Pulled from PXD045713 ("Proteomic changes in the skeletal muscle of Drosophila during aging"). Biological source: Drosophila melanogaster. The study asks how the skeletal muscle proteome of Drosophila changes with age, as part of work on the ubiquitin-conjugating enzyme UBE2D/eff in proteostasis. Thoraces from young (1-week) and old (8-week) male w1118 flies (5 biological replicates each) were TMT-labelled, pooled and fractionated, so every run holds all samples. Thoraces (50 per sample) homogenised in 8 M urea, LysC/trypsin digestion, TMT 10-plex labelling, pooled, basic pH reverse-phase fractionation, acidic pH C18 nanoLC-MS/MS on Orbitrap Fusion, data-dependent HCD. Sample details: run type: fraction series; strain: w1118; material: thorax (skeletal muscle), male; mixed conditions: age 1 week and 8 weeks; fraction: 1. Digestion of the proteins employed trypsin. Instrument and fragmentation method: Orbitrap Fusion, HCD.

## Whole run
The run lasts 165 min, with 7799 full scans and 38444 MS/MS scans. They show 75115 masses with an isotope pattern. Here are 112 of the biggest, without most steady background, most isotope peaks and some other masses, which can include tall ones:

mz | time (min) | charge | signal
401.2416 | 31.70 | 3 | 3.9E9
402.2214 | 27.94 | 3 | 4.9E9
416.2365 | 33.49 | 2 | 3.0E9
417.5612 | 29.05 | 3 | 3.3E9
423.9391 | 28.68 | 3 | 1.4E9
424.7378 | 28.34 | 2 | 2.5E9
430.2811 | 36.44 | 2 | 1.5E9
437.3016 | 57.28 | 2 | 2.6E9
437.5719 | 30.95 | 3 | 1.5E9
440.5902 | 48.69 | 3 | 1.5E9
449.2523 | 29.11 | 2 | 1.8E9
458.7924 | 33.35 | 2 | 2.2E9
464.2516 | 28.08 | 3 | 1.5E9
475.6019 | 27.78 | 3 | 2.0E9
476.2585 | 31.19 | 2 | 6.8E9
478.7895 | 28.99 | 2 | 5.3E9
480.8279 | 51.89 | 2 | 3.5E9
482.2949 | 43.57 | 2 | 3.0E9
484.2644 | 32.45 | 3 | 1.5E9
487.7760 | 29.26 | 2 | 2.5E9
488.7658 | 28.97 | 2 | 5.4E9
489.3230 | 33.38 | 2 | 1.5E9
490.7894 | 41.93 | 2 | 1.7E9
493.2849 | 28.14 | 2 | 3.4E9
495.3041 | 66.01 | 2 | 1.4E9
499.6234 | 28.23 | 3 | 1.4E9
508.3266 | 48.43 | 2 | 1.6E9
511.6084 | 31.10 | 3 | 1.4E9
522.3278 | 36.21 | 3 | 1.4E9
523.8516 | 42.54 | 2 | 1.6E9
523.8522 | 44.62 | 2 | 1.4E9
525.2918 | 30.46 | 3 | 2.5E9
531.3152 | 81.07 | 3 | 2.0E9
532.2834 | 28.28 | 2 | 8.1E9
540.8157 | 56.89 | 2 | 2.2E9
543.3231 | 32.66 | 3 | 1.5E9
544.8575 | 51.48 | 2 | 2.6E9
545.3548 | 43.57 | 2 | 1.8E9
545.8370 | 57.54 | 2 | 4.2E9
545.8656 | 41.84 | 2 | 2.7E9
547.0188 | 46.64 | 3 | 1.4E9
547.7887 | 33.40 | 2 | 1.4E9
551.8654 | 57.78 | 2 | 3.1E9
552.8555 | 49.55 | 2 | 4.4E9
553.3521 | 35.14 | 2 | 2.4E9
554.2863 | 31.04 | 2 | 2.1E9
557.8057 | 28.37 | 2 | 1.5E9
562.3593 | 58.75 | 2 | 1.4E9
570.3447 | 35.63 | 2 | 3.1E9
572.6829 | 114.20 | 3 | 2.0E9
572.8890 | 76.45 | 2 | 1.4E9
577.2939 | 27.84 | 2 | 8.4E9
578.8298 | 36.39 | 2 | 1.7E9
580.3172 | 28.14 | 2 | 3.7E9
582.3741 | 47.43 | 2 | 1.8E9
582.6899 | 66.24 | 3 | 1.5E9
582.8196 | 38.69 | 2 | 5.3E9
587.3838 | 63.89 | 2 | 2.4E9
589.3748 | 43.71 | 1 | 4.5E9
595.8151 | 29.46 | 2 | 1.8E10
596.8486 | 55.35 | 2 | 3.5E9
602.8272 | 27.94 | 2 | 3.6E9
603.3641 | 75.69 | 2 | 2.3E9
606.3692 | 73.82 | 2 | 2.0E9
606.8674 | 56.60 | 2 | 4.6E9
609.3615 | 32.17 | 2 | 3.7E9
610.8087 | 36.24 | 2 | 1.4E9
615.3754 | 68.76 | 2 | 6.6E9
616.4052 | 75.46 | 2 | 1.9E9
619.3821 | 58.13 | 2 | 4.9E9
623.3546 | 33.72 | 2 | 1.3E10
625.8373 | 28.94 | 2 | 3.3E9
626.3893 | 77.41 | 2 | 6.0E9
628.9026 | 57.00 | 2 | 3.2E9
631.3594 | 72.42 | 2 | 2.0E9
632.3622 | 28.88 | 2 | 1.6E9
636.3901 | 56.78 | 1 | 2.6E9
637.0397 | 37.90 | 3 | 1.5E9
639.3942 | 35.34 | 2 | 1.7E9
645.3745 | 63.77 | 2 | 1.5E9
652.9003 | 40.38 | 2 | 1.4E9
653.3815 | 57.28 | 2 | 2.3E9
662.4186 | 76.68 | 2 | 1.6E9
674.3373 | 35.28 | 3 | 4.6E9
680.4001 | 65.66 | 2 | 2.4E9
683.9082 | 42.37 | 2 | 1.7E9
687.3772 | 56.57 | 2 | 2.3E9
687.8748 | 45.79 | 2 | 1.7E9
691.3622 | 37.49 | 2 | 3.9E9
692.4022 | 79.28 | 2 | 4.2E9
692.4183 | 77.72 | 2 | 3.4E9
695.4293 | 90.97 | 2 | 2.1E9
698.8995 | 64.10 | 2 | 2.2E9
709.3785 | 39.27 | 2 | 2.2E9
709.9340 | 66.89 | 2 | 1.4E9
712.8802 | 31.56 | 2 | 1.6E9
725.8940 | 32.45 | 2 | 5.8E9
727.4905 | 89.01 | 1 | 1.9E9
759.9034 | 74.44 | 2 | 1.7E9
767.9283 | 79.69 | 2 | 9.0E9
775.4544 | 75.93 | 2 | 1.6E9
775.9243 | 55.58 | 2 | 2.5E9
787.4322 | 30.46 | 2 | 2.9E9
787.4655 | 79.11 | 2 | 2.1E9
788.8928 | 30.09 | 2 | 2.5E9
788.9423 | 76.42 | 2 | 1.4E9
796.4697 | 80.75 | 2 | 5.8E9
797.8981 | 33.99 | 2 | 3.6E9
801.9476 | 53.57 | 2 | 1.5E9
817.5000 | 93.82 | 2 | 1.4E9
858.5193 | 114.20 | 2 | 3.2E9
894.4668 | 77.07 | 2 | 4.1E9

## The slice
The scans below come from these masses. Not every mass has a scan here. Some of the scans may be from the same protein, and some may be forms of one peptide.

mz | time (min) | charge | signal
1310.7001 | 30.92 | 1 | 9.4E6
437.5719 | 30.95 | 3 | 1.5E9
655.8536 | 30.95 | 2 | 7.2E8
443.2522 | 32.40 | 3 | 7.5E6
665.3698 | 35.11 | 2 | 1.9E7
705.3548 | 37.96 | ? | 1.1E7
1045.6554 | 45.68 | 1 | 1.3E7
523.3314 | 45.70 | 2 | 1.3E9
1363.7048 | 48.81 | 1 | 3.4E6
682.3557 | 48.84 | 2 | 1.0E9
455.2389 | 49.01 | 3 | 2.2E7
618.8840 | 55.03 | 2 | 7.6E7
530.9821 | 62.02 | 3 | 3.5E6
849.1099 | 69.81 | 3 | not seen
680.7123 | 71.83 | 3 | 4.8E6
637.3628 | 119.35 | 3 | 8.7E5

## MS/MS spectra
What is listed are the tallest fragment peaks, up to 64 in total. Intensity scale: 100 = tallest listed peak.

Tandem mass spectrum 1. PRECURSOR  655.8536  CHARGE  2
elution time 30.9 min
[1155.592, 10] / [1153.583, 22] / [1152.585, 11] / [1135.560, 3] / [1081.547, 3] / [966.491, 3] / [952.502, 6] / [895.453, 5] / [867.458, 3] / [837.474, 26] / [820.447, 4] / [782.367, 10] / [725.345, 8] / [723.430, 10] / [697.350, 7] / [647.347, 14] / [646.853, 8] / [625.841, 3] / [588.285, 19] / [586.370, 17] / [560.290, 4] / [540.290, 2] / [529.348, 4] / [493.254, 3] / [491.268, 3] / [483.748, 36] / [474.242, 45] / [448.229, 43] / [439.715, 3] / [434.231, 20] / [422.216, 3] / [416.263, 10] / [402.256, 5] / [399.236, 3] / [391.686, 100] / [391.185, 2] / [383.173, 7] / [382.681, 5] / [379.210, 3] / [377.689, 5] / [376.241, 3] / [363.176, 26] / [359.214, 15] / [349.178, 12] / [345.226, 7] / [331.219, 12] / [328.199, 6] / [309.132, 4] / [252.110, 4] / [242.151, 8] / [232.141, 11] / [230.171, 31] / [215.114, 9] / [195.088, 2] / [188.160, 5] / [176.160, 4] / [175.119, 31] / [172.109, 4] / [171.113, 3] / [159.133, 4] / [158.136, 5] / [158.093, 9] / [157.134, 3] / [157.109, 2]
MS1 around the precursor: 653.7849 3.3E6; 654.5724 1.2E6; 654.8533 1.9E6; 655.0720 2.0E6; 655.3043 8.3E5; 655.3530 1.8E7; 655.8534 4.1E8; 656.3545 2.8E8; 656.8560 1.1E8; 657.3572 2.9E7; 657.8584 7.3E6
Proposed peptide: [TMT6plex]-EDNHGLALGR
Posterior probability: 99%
Other candidates: none close
Protein: Delta-1-pyrroline-5-carboxylate synthase (P5CS, Q9VNW6)
Explained peaks: y1-H2O (157.109), y1-NH3 (158.093), internal GL (171.113), y1 (175.119), internal HG (195.088), y2-NH3 (215.114), intact tag (230.171), y2 (232.141), internal GLA (242.151), internal NH (252.110), internal NHG (309.132), y3-NH3 (328.199), a1 (331.219), y3 (345.226), b1 (359.214), internal HGLA (379.210), b5-H2O(2+) (382.681), b5-NH3(2+) (383.173), b5(2+) (391.686), y4-NH3 (399.236), y4 (416.263), internal NHGL (422.216), b6-NH3(2+) (439.715), b6(2+) (448.229), b2 (474.242), b7(2+) (483.748), y5 (529.348), b8(2+) (540.290), a3 (560.290), y6 (586.370), b3 (588.285), p-H2O(2+) (646.853), p-NH3(2+) (647.347), a4 (697.350), y7 (723.430), b4 (725.345), b5 (782.367), y8-NH3 (820.447), y8 (837.474), a6 (867.458), b6 (895.453), y9 (952.502), b7 (966.491)

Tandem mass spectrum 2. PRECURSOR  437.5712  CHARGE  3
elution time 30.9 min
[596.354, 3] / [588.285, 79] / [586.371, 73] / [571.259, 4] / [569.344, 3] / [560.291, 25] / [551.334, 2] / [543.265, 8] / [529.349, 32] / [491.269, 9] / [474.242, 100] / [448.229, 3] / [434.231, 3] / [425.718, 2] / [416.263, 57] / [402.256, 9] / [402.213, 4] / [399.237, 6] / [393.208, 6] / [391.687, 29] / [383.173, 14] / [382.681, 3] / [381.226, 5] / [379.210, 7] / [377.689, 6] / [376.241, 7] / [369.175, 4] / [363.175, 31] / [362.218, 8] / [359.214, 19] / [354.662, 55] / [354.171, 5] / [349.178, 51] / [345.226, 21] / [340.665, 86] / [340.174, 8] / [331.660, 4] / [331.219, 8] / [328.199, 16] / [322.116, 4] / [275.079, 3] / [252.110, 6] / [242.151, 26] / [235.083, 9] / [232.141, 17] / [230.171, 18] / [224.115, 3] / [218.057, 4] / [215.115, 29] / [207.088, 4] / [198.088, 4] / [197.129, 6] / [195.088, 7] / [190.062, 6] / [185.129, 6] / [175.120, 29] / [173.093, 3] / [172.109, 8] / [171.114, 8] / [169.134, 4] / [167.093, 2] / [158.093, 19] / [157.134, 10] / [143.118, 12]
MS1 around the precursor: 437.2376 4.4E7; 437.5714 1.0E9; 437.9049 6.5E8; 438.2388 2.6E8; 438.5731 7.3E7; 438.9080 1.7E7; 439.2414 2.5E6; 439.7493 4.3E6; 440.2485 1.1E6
Same neutral mass as scan 1, in a different charge state and at about the same time. The peaks in common include scan 1's b5(2+), b6(2+), y1, y2, y3, y4, y5 and y6.
Proposed peptide: [TMT6plex]-EDNHGLALGR
Posterior probability: 99%
Other candidates: none close
Protein: Delta-1-pyrroline-5-carboxylate synthase (P5CS, Q9VNW6)
Explained peaks: internal GL-CO (143.118), internal LA-CO (157.134), y1-NH3 (158.093), internal HG-CO (167.093), internal GL (171.114), y1 (175.120), internal LA (185.129), internal HG (195.088), y2-NH3 (215.115), internal NH-CO (224.115), intact tag (230.171), y2 (232.141), internal GLA (242.151), internal NH (252.110), y3-NH3 (328.199), a1 (331.219), y3 (345.226), b4-H2O(2+) (354.171), b4-NH3(2+) (354.662), b1 (359.214), y7(2+) (362.218), b4(2+) (363.175), internal HGLA (379.210), b5-H2O(2+) (382.681), b5-NH3(2+) (383.173), b5(2+) (391.687), y4-NH3 (399.237), y4 (416.263), b6(2+) (448.229), b2 (474.242), y5 (529.349), a3 (560.291), y6-NH3 (569.344), b3-NH3 (571.259), y6 (586.371), b3 (588.285)

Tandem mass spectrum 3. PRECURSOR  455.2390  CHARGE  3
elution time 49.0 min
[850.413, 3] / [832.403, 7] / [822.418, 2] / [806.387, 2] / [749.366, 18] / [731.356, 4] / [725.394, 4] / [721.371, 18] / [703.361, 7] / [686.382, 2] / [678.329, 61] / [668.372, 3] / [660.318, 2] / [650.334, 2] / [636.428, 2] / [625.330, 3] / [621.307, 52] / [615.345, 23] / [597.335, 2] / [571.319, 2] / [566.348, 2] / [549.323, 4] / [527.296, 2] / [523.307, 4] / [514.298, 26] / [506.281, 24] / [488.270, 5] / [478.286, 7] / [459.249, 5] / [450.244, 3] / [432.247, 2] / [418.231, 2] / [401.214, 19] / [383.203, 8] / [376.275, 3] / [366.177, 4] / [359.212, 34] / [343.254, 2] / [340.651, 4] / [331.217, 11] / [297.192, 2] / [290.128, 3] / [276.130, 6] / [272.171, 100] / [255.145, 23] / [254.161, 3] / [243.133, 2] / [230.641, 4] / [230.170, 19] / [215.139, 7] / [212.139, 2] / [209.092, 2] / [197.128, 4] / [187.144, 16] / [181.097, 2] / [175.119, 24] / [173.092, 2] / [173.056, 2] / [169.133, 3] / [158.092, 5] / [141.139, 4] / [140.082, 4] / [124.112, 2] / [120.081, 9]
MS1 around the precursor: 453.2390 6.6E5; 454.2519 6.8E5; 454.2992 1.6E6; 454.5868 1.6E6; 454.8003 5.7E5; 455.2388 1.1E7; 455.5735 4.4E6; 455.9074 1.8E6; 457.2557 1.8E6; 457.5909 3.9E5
Proposed peptide: [TMT6plex]-EFDGATLEPR
Posterior probability: 99%
Other candidates: none close
Protein: Delta-1-pyrroline-5-carboxylate synthase (P5CS, Q9VNW6)
Explained peaks: imm. F (120.081), y1-NH3 (158.092), internal DG (173.056), internal AT (173.092), y1 (175.119), internal TL-CO (187.144), internal TL-H2O (197.128), internal TL (215.139), intact tag (230.170), internal LE (243.133), y2-H2O (254.161), y2-NH3 (255.145), y2 (272.171), a1 (331.217), b1 (359.212), y3-H2O (383.203), y3 (401.214), a2 (478.286), b2-H2O (488.270), b2 (506.281), y4 (514.298), y5-H2O (597.335), y5 (615.345), b3 (621.307), a4 (650.334), b4-H2O (660.318), y6-H2O (668.372), b4 (678.329), y6 (686.382), a5 (721.371), y7-H2O (725.394), b5-H2O (731.356), b5 (749.366), a6 (822.418), b6-H2O (832.403), b6 (850.413)

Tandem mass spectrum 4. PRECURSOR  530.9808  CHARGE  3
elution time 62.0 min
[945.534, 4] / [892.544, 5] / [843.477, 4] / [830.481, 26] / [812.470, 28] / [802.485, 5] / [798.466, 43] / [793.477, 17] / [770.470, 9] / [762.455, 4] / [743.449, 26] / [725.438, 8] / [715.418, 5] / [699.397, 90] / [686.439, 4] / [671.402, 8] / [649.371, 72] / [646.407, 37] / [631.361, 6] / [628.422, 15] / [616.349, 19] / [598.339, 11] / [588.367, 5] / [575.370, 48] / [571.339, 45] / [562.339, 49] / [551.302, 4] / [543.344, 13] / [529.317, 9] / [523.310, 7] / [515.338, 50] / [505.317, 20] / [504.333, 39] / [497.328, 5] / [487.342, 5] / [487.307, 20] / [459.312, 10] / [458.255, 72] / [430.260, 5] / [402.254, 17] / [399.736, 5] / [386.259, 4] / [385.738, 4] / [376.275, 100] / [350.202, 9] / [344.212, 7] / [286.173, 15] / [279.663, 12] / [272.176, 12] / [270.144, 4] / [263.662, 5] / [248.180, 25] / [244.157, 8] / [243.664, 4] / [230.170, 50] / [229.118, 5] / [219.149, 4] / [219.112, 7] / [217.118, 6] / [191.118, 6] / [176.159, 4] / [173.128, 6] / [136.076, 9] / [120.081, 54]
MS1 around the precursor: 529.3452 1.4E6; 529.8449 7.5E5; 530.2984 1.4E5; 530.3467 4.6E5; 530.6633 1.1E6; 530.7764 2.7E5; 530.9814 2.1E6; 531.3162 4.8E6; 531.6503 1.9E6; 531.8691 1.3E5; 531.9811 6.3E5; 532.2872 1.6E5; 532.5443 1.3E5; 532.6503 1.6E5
Proposed peptide: [TMT6plex]-NNIQVFAAQK[TMT6plex]
Posterior probability: 99%
Other candidates: none close
Protein: Acyl-coenzyme A oxidase (Acox3, B7Z028)
Explained peaks: imm. F (120.081), internal FA-CO (191.118), internal FA (219.112), intact tag (230.170), y2-NH3(2+) (244.157), b1 (344.212), y1 (376.275), a2 (430.260), b2 (458.255), y2-NH3 (487.307), y2 (504.333), a3 (543.344), b3 (571.339), y3 (575.370), y4 (646.407), a4 (671.402), b4 (699.397), a5 (770.470), y5 (793.477), b5 (798.466), y6 (892.544), b6 (945.534)
Probable second peptide in the scan: [TMT6plex]-DLASVQNLM[Oxidation]K[TMT6plex], charge 3, m/z 531.64; its peaks: y2 (523.310), b3 (529.317), b4 (616.349), b5 (715.418), b6 (843.477)

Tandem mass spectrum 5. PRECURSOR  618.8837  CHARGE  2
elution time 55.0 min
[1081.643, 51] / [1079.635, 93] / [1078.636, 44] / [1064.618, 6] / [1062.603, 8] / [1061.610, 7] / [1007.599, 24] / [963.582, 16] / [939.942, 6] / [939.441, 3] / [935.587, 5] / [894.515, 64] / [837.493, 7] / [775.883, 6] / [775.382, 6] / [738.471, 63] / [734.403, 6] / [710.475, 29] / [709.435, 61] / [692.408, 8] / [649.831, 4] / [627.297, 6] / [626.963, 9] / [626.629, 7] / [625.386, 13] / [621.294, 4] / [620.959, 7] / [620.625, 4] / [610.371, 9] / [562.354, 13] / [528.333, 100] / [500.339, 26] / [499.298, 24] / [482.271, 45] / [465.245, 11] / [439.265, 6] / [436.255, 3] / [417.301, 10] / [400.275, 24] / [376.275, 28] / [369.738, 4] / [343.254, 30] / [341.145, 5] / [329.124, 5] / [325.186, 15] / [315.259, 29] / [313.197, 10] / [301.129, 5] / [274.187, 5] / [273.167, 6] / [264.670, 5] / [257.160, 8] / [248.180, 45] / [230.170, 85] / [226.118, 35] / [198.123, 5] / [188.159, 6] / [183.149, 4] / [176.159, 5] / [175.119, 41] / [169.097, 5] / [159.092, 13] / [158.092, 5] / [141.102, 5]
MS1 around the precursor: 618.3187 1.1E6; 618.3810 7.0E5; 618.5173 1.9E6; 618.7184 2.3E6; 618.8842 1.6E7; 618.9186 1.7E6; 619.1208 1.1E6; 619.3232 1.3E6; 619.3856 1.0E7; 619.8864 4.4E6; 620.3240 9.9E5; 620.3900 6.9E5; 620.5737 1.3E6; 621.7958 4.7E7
Proposed peptide: [TMT6plex]-LGQPLPQVR
Posterior probability: 99%
Other candidates: none close
Protein: EG:22E5.5 protein (EG:22E5.5, Q7K7B5)
Explained peaks: y1-NH3 (158.092), y1 (175.119), internal QP-CO (198.123), internal QP (226.118), intact tag (230.170), y2-NH3 (257.160), y2 (274.187), a1 (315.259), internal PQV (325.186), b1 (343.254), b2 (400.275), internal QPLP (436.255), y4-NH3 (482.271), y4 (499.298), a3 (500.339), b3 (528.333), p-NH3(2+) (610.371), b4 (625.386), y6-NH3 (692.408), y6 (709.435), a5 (710.475), b5 (738.471), y7 (837.493), y8 (894.515), a7 (935.587), b7 (963.582)

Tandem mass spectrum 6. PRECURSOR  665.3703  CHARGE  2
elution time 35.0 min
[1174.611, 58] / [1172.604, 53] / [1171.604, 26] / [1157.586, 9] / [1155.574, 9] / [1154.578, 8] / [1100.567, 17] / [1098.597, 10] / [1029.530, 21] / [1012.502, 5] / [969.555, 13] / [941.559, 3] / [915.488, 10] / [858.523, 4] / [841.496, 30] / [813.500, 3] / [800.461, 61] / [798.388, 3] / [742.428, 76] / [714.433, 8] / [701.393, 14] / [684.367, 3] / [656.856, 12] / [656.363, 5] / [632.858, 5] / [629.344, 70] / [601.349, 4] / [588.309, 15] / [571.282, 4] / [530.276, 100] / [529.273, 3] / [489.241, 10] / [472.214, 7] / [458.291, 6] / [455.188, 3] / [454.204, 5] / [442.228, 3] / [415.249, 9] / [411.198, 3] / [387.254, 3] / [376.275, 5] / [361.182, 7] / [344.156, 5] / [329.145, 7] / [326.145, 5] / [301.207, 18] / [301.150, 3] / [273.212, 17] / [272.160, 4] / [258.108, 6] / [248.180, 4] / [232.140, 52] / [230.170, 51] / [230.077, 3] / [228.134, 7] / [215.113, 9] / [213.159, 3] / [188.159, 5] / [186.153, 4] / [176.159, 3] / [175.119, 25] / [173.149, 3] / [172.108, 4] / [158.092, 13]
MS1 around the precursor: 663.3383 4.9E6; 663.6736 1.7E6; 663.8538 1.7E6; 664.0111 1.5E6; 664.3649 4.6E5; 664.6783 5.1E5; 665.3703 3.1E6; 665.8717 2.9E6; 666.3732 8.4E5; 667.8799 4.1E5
Proposed peptide: [TMT6plex]-ANDVIVQEGR
Posterior probability: 99%
Other candidates: none close
Protein: Protein retinal degeneration B (rdgB, P43125)
Explained peaks: y1-NH3 (158.092), y1 (175.119), internal VI (213.159), y2-NH3 (215.113), internal VQ (228.134), internal ND (230.077), intact tag (230.170), y2 (232.140), internal QE (258.108), a1 (273.212), b1 (301.207), internal NDV (329.145), y3-NH3 (344.156), y3 (361.182), a2 (387.254), b2 (415.249), internal NDVI (442.228), y4-NH3 (472.214), y4 (489.241), b3 (530.276), y5-NH3 (571.282), y5 (588.309), a4 (601.349), b4 (629.344), p-H2O(2+) (656.363), p-NH3(2+) (656.856), y6-NH3 (684.367), y6 (701.393), a5 (714.433), b5 (742.428), y7 (800.461), a6 (813.500), b6 (841.496), y8 (915.488), a7 (941.559), b7 (969.555), y9-NH3 (1012.502), y9 (1029.530), b8 (1098.597)

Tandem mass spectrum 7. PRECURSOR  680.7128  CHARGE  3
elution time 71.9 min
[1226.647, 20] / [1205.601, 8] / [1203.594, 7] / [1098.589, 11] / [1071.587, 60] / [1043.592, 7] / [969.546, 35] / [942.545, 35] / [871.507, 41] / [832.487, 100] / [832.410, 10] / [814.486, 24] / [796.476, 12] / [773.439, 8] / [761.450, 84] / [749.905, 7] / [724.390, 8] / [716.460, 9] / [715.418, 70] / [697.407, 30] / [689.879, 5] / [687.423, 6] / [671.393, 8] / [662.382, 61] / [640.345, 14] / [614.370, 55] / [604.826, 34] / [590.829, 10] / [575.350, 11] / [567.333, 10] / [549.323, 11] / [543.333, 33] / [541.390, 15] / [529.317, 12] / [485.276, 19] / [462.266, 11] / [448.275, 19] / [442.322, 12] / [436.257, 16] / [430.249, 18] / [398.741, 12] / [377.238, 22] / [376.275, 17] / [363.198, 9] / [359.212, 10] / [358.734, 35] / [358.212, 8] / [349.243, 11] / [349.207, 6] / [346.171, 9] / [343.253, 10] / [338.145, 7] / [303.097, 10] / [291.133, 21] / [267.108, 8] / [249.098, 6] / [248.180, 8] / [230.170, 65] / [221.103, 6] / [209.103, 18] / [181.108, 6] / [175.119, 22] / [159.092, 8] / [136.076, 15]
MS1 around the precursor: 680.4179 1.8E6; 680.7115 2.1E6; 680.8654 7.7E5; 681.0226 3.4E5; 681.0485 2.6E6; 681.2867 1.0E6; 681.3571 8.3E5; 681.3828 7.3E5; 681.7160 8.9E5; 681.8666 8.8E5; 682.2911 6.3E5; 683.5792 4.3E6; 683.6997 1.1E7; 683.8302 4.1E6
Proposed peptide: [TMT6plex]-EALATVGAEHAVSLVSTR
Posterior probability: 99%
Other candidates: none close
Protein: Delta-1-pyrroline-5-carboxylate synthase (P5CS, Q9VNW6)
Explained peaks: y1 (175.119), internal HA-CO (181.108), internal HA (209.103), intact tag (230.170), internal EH-H2O (249.098), internal EH (267.108), internal AEH (338.145), y3-NH3 (346.171), b1 (359.212), y3 (363.198), b2 (430.249), y4 (462.266), y9(2+) (485.276), b3 (543.333), y5 (575.350), b10(2+) (604.826), b4 (614.370), b11(2+) (640.345), y6 (662.382), a5 (687.423), b12(2+) (689.879), b5-H2O (697.407), b5 (715.418), b13-H2O(2+) (724.390), y7 (761.450), b6-H2O (796.476), b6 (814.486), y8 (832.487), b7 (871.507), b8 (942.545), y9 (969.546), a9 (1043.592), b9 (1071.587), y10 (1098.589), y12 (1226.647)

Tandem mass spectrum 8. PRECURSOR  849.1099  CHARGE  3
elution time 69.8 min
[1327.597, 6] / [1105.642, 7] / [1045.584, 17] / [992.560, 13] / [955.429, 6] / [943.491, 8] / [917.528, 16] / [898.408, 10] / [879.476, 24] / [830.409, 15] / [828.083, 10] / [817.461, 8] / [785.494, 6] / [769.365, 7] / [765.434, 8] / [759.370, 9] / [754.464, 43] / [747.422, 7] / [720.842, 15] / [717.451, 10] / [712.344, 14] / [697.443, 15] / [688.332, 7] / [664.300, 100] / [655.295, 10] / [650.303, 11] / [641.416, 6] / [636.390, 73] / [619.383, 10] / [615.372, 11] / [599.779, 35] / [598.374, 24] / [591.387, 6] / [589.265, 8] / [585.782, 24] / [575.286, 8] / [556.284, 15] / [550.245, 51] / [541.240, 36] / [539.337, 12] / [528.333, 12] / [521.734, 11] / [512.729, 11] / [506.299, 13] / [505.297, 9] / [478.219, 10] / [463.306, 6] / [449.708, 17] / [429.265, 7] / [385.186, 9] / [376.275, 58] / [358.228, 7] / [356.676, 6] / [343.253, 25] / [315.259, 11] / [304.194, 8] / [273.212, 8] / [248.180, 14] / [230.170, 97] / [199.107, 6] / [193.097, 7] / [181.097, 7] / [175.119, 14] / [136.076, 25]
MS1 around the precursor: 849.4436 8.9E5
Proposed peptide: [TMT6plex]-EESHGEGSGVEIIINEPYK[TMT6plex]
Posterior probability: 99%
Other candidates: none close
Protein: Protein retinal degeneration B (rdgB, P43125)
Explained peaks: imm. Y (136.076), intact tag (230.170), b4(2+) (356.676), y1 (376.275), b5(2+) (385.186), b6(2+) (449.708), b7(2+) (478.219), b8-H2O(2+) (512.729), b8(2+) (521.734), y2 (539.337), b9-H2O(2+) (541.240), b9(2+) (550.245), b3 (575.286), b10(2+) (599.779), y3 (636.390), b11-H2O(2+) (655.295), b11(2+) (664.300), b4 (712.344), b12(2+) (720.842), y4-H2O (747.422), y4 (765.434), b5 (769.365), y5 (879.476), b6 (898.408), b7 (955.429), y6 (992.560), y7 (1105.642), b11 (1327.597)

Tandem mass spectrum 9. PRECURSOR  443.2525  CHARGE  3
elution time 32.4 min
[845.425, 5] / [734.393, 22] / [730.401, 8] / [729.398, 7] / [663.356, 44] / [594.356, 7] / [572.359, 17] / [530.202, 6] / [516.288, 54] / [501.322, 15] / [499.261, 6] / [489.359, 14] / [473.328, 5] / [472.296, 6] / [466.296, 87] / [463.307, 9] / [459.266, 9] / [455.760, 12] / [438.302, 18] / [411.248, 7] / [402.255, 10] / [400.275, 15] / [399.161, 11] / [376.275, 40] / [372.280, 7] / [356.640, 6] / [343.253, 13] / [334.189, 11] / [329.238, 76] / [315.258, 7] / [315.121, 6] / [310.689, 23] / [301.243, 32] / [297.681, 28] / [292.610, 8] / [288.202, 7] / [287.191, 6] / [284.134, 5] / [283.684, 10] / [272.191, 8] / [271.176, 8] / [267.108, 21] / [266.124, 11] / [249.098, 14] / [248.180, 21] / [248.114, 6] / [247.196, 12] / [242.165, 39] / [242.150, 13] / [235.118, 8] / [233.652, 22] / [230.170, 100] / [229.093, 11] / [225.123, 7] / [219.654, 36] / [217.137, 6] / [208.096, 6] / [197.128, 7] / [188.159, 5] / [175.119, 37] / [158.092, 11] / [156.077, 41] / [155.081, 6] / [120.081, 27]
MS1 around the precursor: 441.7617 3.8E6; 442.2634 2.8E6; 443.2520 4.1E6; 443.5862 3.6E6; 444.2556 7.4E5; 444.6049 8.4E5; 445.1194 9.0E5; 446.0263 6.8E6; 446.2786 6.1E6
Proposed peptide: [TMT6plex]-VHQAFGGNLR
Posterior probability: 99%
Other candidates: none close
Protein: Long-chain-fatty-acid--CoA ligase (ACSL1, Q9VVT8)
Explained peaks: imm. F (120.081), y1-NH3 (158.092), y1 (175.119), internal GGN (229.093), intact tag (230.170), b2(2+) (233.652), internal HQ (266.124), y2-NH3 (271.176), y2 (288.202), b3(2+) (297.681), a1 (301.243), b1 (329.238), a2 (438.302), y4 (459.266), b2 (466.296), y5-NH3 (499.261), y5 (516.288), b3 (594.356), y6 (663.356), y7 (734.393), y8-NH3 (845.425)

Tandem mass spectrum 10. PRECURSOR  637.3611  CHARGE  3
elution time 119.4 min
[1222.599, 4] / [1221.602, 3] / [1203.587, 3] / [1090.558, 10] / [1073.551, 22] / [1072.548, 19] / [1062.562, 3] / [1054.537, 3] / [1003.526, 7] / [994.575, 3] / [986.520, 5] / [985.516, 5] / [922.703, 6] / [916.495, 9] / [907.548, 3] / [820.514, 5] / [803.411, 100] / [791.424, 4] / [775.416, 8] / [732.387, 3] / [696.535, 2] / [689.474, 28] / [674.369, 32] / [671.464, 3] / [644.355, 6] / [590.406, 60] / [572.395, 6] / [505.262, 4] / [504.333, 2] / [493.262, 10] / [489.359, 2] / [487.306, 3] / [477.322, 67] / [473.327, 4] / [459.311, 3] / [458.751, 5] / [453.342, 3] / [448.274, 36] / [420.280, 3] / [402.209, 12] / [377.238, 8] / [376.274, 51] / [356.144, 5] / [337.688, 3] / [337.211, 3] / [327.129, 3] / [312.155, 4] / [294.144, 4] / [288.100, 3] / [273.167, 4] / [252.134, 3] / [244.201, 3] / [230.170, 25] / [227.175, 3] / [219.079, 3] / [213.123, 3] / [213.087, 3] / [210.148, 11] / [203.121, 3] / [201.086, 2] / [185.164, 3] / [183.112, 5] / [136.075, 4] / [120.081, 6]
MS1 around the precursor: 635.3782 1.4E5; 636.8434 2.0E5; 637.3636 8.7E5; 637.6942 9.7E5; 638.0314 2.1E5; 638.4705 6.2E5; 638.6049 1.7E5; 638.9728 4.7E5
Proposed peptide: [TMT6plex]-FAPEEISSMVLTK[TMT6plex]
Posterior probability: 99%
Other candidates: none close
Protein: Major heat shock 70 kDa protein Ab (Hsp70Ab, P02825) (or a close relative)
Explained peaks: imm. F (120.081), internal SM (219.079), intact tag (230.170), internal PEE (356.144), y1 (376.274), b1 (377.238), a2 (420.280), b2 (448.274), y2-H2O (459.311), y2 (477.322), y3-H2O (572.395), y3 (590.406), y4-H2O (671.464), b4 (674.369), y4 (689.474), a5 (775.416), b5 (803.411), y5 (820.514), y6 (907.548), b6 (916.495), b7-H2O (985.516), b7-H2O M+1 (986.520), y7 (994.575), b7 (1003.526), a8 (1062.562), b8-H2O (1072.548), b8-H2O M+1 (1073.551), b8 (1090.558), b9-H2O (1203.587), b9 (1221.602), b9 M+1 (1222.599)

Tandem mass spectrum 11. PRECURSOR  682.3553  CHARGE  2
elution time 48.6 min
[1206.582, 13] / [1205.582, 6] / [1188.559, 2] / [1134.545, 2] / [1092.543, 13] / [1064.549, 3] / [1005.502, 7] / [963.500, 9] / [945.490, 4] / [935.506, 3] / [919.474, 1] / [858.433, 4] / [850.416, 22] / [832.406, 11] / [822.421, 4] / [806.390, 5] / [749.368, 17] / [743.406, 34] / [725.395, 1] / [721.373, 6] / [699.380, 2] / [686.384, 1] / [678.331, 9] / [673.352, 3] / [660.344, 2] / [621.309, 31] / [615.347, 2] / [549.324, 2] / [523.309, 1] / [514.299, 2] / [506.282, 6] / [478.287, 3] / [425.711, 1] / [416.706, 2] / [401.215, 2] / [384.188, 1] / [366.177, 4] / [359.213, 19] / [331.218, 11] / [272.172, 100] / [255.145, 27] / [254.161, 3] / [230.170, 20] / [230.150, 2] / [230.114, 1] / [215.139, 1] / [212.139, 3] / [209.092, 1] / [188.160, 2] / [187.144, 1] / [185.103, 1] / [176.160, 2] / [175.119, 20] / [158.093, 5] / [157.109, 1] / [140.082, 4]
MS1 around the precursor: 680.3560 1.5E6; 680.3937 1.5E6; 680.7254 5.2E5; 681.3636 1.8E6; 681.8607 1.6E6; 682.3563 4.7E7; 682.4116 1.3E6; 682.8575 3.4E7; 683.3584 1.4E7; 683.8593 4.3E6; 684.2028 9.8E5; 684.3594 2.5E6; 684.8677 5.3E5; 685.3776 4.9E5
Same neutral mass as scan 3, in a different charge state and at about the same time. Recurring here: scan 3's b5, b6, y1, y2, y3, y4, y5 and y6.
Proposed peptide: [TMT6plex]-EFDGATLEPR
Posterior probability: 99%
Other candidates: none close
Protein: Delta-1-pyrroline-5-carboxylate synthase (P5CS, Q9VNW6)
Explained peaks: y1-H2O (157.109), y1-NH3 (158.093), y1 (175.119), internal TL-CO (187.144), internal TL (215.139), internal GAT (230.114), intact tag (230.170), y2-H2O (254.161), y2-NH3 (255.145), y2 (272.172), a1 (331.218), b1 (359.213), y3-NH3 (384.188), y3 (401.215), a2 (478.287), b2 (506.282), y4 (514.299), y5 (615.347), b3 (621.309), p-H2O(2+) (673.352), b4 (678.331), y6 (686.384), a5 (721.373), y7-H2O (725.395), y7 (743.406), b5 (749.368), a6 (822.421), b6-H2O (832.406), b6 (850.416), y8 (858.433), a7 (935.506), b7-H2O (945.490), b7 (963.500), y9 (1005.502), a8 (1064.549), b8 (1092.543)

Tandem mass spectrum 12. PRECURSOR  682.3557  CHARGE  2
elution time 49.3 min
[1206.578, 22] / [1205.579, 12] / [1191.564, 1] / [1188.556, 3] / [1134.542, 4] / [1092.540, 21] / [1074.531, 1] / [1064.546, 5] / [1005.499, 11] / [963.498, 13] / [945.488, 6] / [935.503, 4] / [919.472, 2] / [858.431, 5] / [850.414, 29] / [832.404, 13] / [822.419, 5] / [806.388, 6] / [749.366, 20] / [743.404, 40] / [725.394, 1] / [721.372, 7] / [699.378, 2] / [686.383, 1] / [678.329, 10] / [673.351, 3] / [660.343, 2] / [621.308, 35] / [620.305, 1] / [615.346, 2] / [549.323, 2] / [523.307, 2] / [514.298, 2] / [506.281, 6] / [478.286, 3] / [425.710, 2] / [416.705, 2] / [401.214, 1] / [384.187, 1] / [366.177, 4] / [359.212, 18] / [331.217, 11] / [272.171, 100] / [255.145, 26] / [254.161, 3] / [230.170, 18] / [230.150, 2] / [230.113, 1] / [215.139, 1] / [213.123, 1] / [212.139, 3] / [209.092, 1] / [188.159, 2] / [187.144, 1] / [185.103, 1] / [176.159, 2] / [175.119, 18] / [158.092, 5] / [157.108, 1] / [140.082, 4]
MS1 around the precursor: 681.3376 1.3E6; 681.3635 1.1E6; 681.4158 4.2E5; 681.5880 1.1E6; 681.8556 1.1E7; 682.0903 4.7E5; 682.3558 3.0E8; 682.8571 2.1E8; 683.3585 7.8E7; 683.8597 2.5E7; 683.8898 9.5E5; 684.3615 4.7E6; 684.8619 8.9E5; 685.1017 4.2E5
The same precursor as scan 11. The peaks in common include that scan's y2, y3, y4, y5, y6, y7, y8 and y9.
Proposed peptide: [TMT6plex]-EFDGATLEPR
Posterior probability: 99%
Other candidates: none close
Protein: Delta-1-pyrroline-5-carboxylate synthase (P5CS, Q9VNW6)
Explained peaks: y1-H2O (157.108), y1-NH3 (158.092), y1 (175.119), internal TL-CO (187.144), internal TL (215.139), internal GAT (230.113), intact tag (230.170), y2-H2O (254.161), y2-NH3 (255.145), y2 (272.171), a1 (331.217), b1 (359.212), y3-NH3 (384.187), y3 (401.214), a2 (478.286), b2 (506.281), y4 (514.298), y5 (615.346), b3 (621.308), p-H2O(2+) (673.351), b4 (678.329), y6 (686.383), a5 (721.372), y7-H2O (725.394), y7 (743.404), b5 (749.366), a6 (822.419), b6-H2O (832.404), b6 (850.414), y8 (858.431), a7 (935.503), b7-H2O (945.488), b7 (963.498), y9 (1005.499), a8 (1064.546), b8-H2O (1074.531), b8 (1092.540)

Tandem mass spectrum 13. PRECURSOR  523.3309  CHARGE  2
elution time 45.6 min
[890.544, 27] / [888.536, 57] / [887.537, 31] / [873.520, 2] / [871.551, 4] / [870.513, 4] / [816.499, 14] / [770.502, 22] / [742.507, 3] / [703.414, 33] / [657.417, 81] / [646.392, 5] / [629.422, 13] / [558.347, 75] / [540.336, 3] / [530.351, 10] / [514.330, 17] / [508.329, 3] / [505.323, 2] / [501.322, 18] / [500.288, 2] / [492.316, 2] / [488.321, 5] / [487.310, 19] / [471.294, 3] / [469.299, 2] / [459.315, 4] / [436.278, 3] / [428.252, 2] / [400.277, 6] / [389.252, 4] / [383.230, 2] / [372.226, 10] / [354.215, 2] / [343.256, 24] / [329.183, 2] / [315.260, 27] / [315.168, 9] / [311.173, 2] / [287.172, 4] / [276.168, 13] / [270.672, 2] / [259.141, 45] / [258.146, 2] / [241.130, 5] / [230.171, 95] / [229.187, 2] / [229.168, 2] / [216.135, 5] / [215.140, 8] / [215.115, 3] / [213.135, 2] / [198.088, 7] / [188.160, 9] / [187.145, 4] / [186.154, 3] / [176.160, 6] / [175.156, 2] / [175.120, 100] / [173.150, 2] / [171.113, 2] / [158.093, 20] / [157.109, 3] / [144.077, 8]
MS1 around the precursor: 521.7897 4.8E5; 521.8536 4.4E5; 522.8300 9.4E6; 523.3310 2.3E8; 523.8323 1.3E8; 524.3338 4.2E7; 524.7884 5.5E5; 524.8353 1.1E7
Proposed peptide: [TMT6plex]-LGSAVITR
Posterior probability: 99%
Other candidates: none close
Protein: Delta-1-pyrroline-5-carboxylate synthase (P5CS, Q9VNW6)
Explained peaks: y1-H2O (157.109), y1-NH3 (158.093), internal AV (171.113), y1 (175.120), internal IT-CO (187.145), internal IT (215.140), intact tag (230.171), internal SAV (258.146), y2-NH3 (259.141), y2 (276.168), internal GSAV (315.168), a1 (315.260), b1 (343.256), y3-NH3 (372.226), y3 (389.252), b2 (400.277), a3 (459.315), b3-H2O (469.299), y4-NH3 (471.294), b3 (487.310), y4 (488.321), p-H2O(2+) (514.330), a4 (530.351), b4-H2O (540.336), b4 (558.347), a5 (629.422), y6 (646.392), b5 (657.417), y7 (703.414), a6 (742.507), b6 (770.502), b7 (871.551)

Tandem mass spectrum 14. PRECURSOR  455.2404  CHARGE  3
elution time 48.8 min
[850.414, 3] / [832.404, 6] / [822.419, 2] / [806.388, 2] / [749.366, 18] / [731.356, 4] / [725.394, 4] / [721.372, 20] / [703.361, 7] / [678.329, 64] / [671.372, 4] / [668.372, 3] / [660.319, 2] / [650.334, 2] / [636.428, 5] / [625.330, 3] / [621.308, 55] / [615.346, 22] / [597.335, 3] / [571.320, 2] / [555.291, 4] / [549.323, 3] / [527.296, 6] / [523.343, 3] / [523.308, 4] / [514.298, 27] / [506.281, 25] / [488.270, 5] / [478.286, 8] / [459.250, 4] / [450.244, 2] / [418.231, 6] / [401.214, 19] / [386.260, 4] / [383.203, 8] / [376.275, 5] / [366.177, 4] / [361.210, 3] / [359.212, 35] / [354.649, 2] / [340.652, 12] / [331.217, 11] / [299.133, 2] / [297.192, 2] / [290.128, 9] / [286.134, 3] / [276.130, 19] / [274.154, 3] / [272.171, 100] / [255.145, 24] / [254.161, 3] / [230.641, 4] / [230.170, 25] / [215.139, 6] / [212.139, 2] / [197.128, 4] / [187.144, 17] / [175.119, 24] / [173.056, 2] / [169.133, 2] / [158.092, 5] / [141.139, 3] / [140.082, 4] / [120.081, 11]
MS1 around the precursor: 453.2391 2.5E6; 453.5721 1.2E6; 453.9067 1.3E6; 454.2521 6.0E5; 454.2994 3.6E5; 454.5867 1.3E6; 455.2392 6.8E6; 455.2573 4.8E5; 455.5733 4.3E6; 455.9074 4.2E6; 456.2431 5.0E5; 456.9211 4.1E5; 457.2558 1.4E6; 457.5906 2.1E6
The same neutral mass as scan 12, at another charge and at about the same time. Shared peaks include that scan's b4, b5, b6, y1, y2, y3, y4 and y5.
Proposed peptide: [TMT6plex]-EFDGATLEPR
Posterior probability: 99%
Other candidates: none close
Protein: Delta-1-pyrroline-5-carboxylate synthase (P5CS, Q9VNW6)
Explained peaks: imm. F (120.081), y1-NH3 (158.092), internal DG (173.056), y1 (175.119), internal TL-CO (187.144), internal TL-H2O (197.128), internal TL (215.139), intact tag (230.170), y2-H2O (254.161), y2-NH3 (255.145), y2 (272.171), a1 (331.217), b1 (359.212), y3-H2O (383.203), y3 (401.214), a2 (478.286), b2-H2O (488.270), b2 (506.281), y4 (514.298), y5-H2O (597.335), y5 (615.346), b3 (621.308), a4 (650.334), b4-H2O (660.319), y6-H2O (668.372), b4 (678.329), a5 (721.372), y7-H2O (725.394), b5-H2O (731.356), b5 (749.366), a6 (822.419), b6-H2O (832.404), b6 (850.414)

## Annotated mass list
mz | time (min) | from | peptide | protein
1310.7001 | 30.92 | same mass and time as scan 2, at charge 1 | [TMT6plex]-EDNHGLALGR | P5CS
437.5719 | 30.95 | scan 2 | [TMT6plex]-EDNHGLALGR | P5CS
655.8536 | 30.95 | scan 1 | [TMT6plex]-EDNHGLALGR | P5CS
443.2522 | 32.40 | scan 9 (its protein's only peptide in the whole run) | [TMT6plex]-VHQAFGGNLR | ACSL1 (rests on one peptide)
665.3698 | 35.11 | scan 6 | [TMT6plex]-ANDVIVQEGR | rdgB
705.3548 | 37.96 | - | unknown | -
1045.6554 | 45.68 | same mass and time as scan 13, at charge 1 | [TMT6plex]-LGSAVITR | P5CS
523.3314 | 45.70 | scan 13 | [TMT6plex]-LGSAVITR | P5CS
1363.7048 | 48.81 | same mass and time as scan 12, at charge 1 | [TMT6plex]-EFDGATLEPR | P5CS
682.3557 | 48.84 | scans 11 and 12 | [TMT6plex]-EFDGATLEPR | P5CS
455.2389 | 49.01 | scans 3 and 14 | [TMT6plex]-EFDGATLEPR | P5CS
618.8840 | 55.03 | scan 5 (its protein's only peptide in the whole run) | [TMT6plex]-LGQPLPQVR | EG:22E5.5 (rests on one peptide)
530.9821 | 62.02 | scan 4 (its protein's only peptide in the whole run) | [TMT6plex]-NNIQVFAAQK[TMT6plex] | Acox3 (rests on one peptide)
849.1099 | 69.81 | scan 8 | [TMT6plex]-EESHGEGSGVEIIINEPYK[TMT6plex] | rdgB
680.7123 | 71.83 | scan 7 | [TMT6plex]-EALATVGAEHAVSLVSTR | P5CS
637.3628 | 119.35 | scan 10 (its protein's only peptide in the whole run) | [TMT6plex]-FAPEEISSMVLTK[TMT6plex] | Hsp70Ab (or a close relative) (rests on one peptide)

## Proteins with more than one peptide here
- Scans 1, 2, 3, 7, 11, 12, 13 and 14: 4 peptides of Delta-1-pyrroline-5-carboxylate synthase (P5CS, Q9VNW6). These scans cover residues 63-80, 134-143 and 508-525 of its 776 residues.
- Scans 6 and 8: 2 peptides of Protein retinal degeneration B (rdgB, P43125). These scans cover residues 31-49 and 958-967 of its 1259 residues.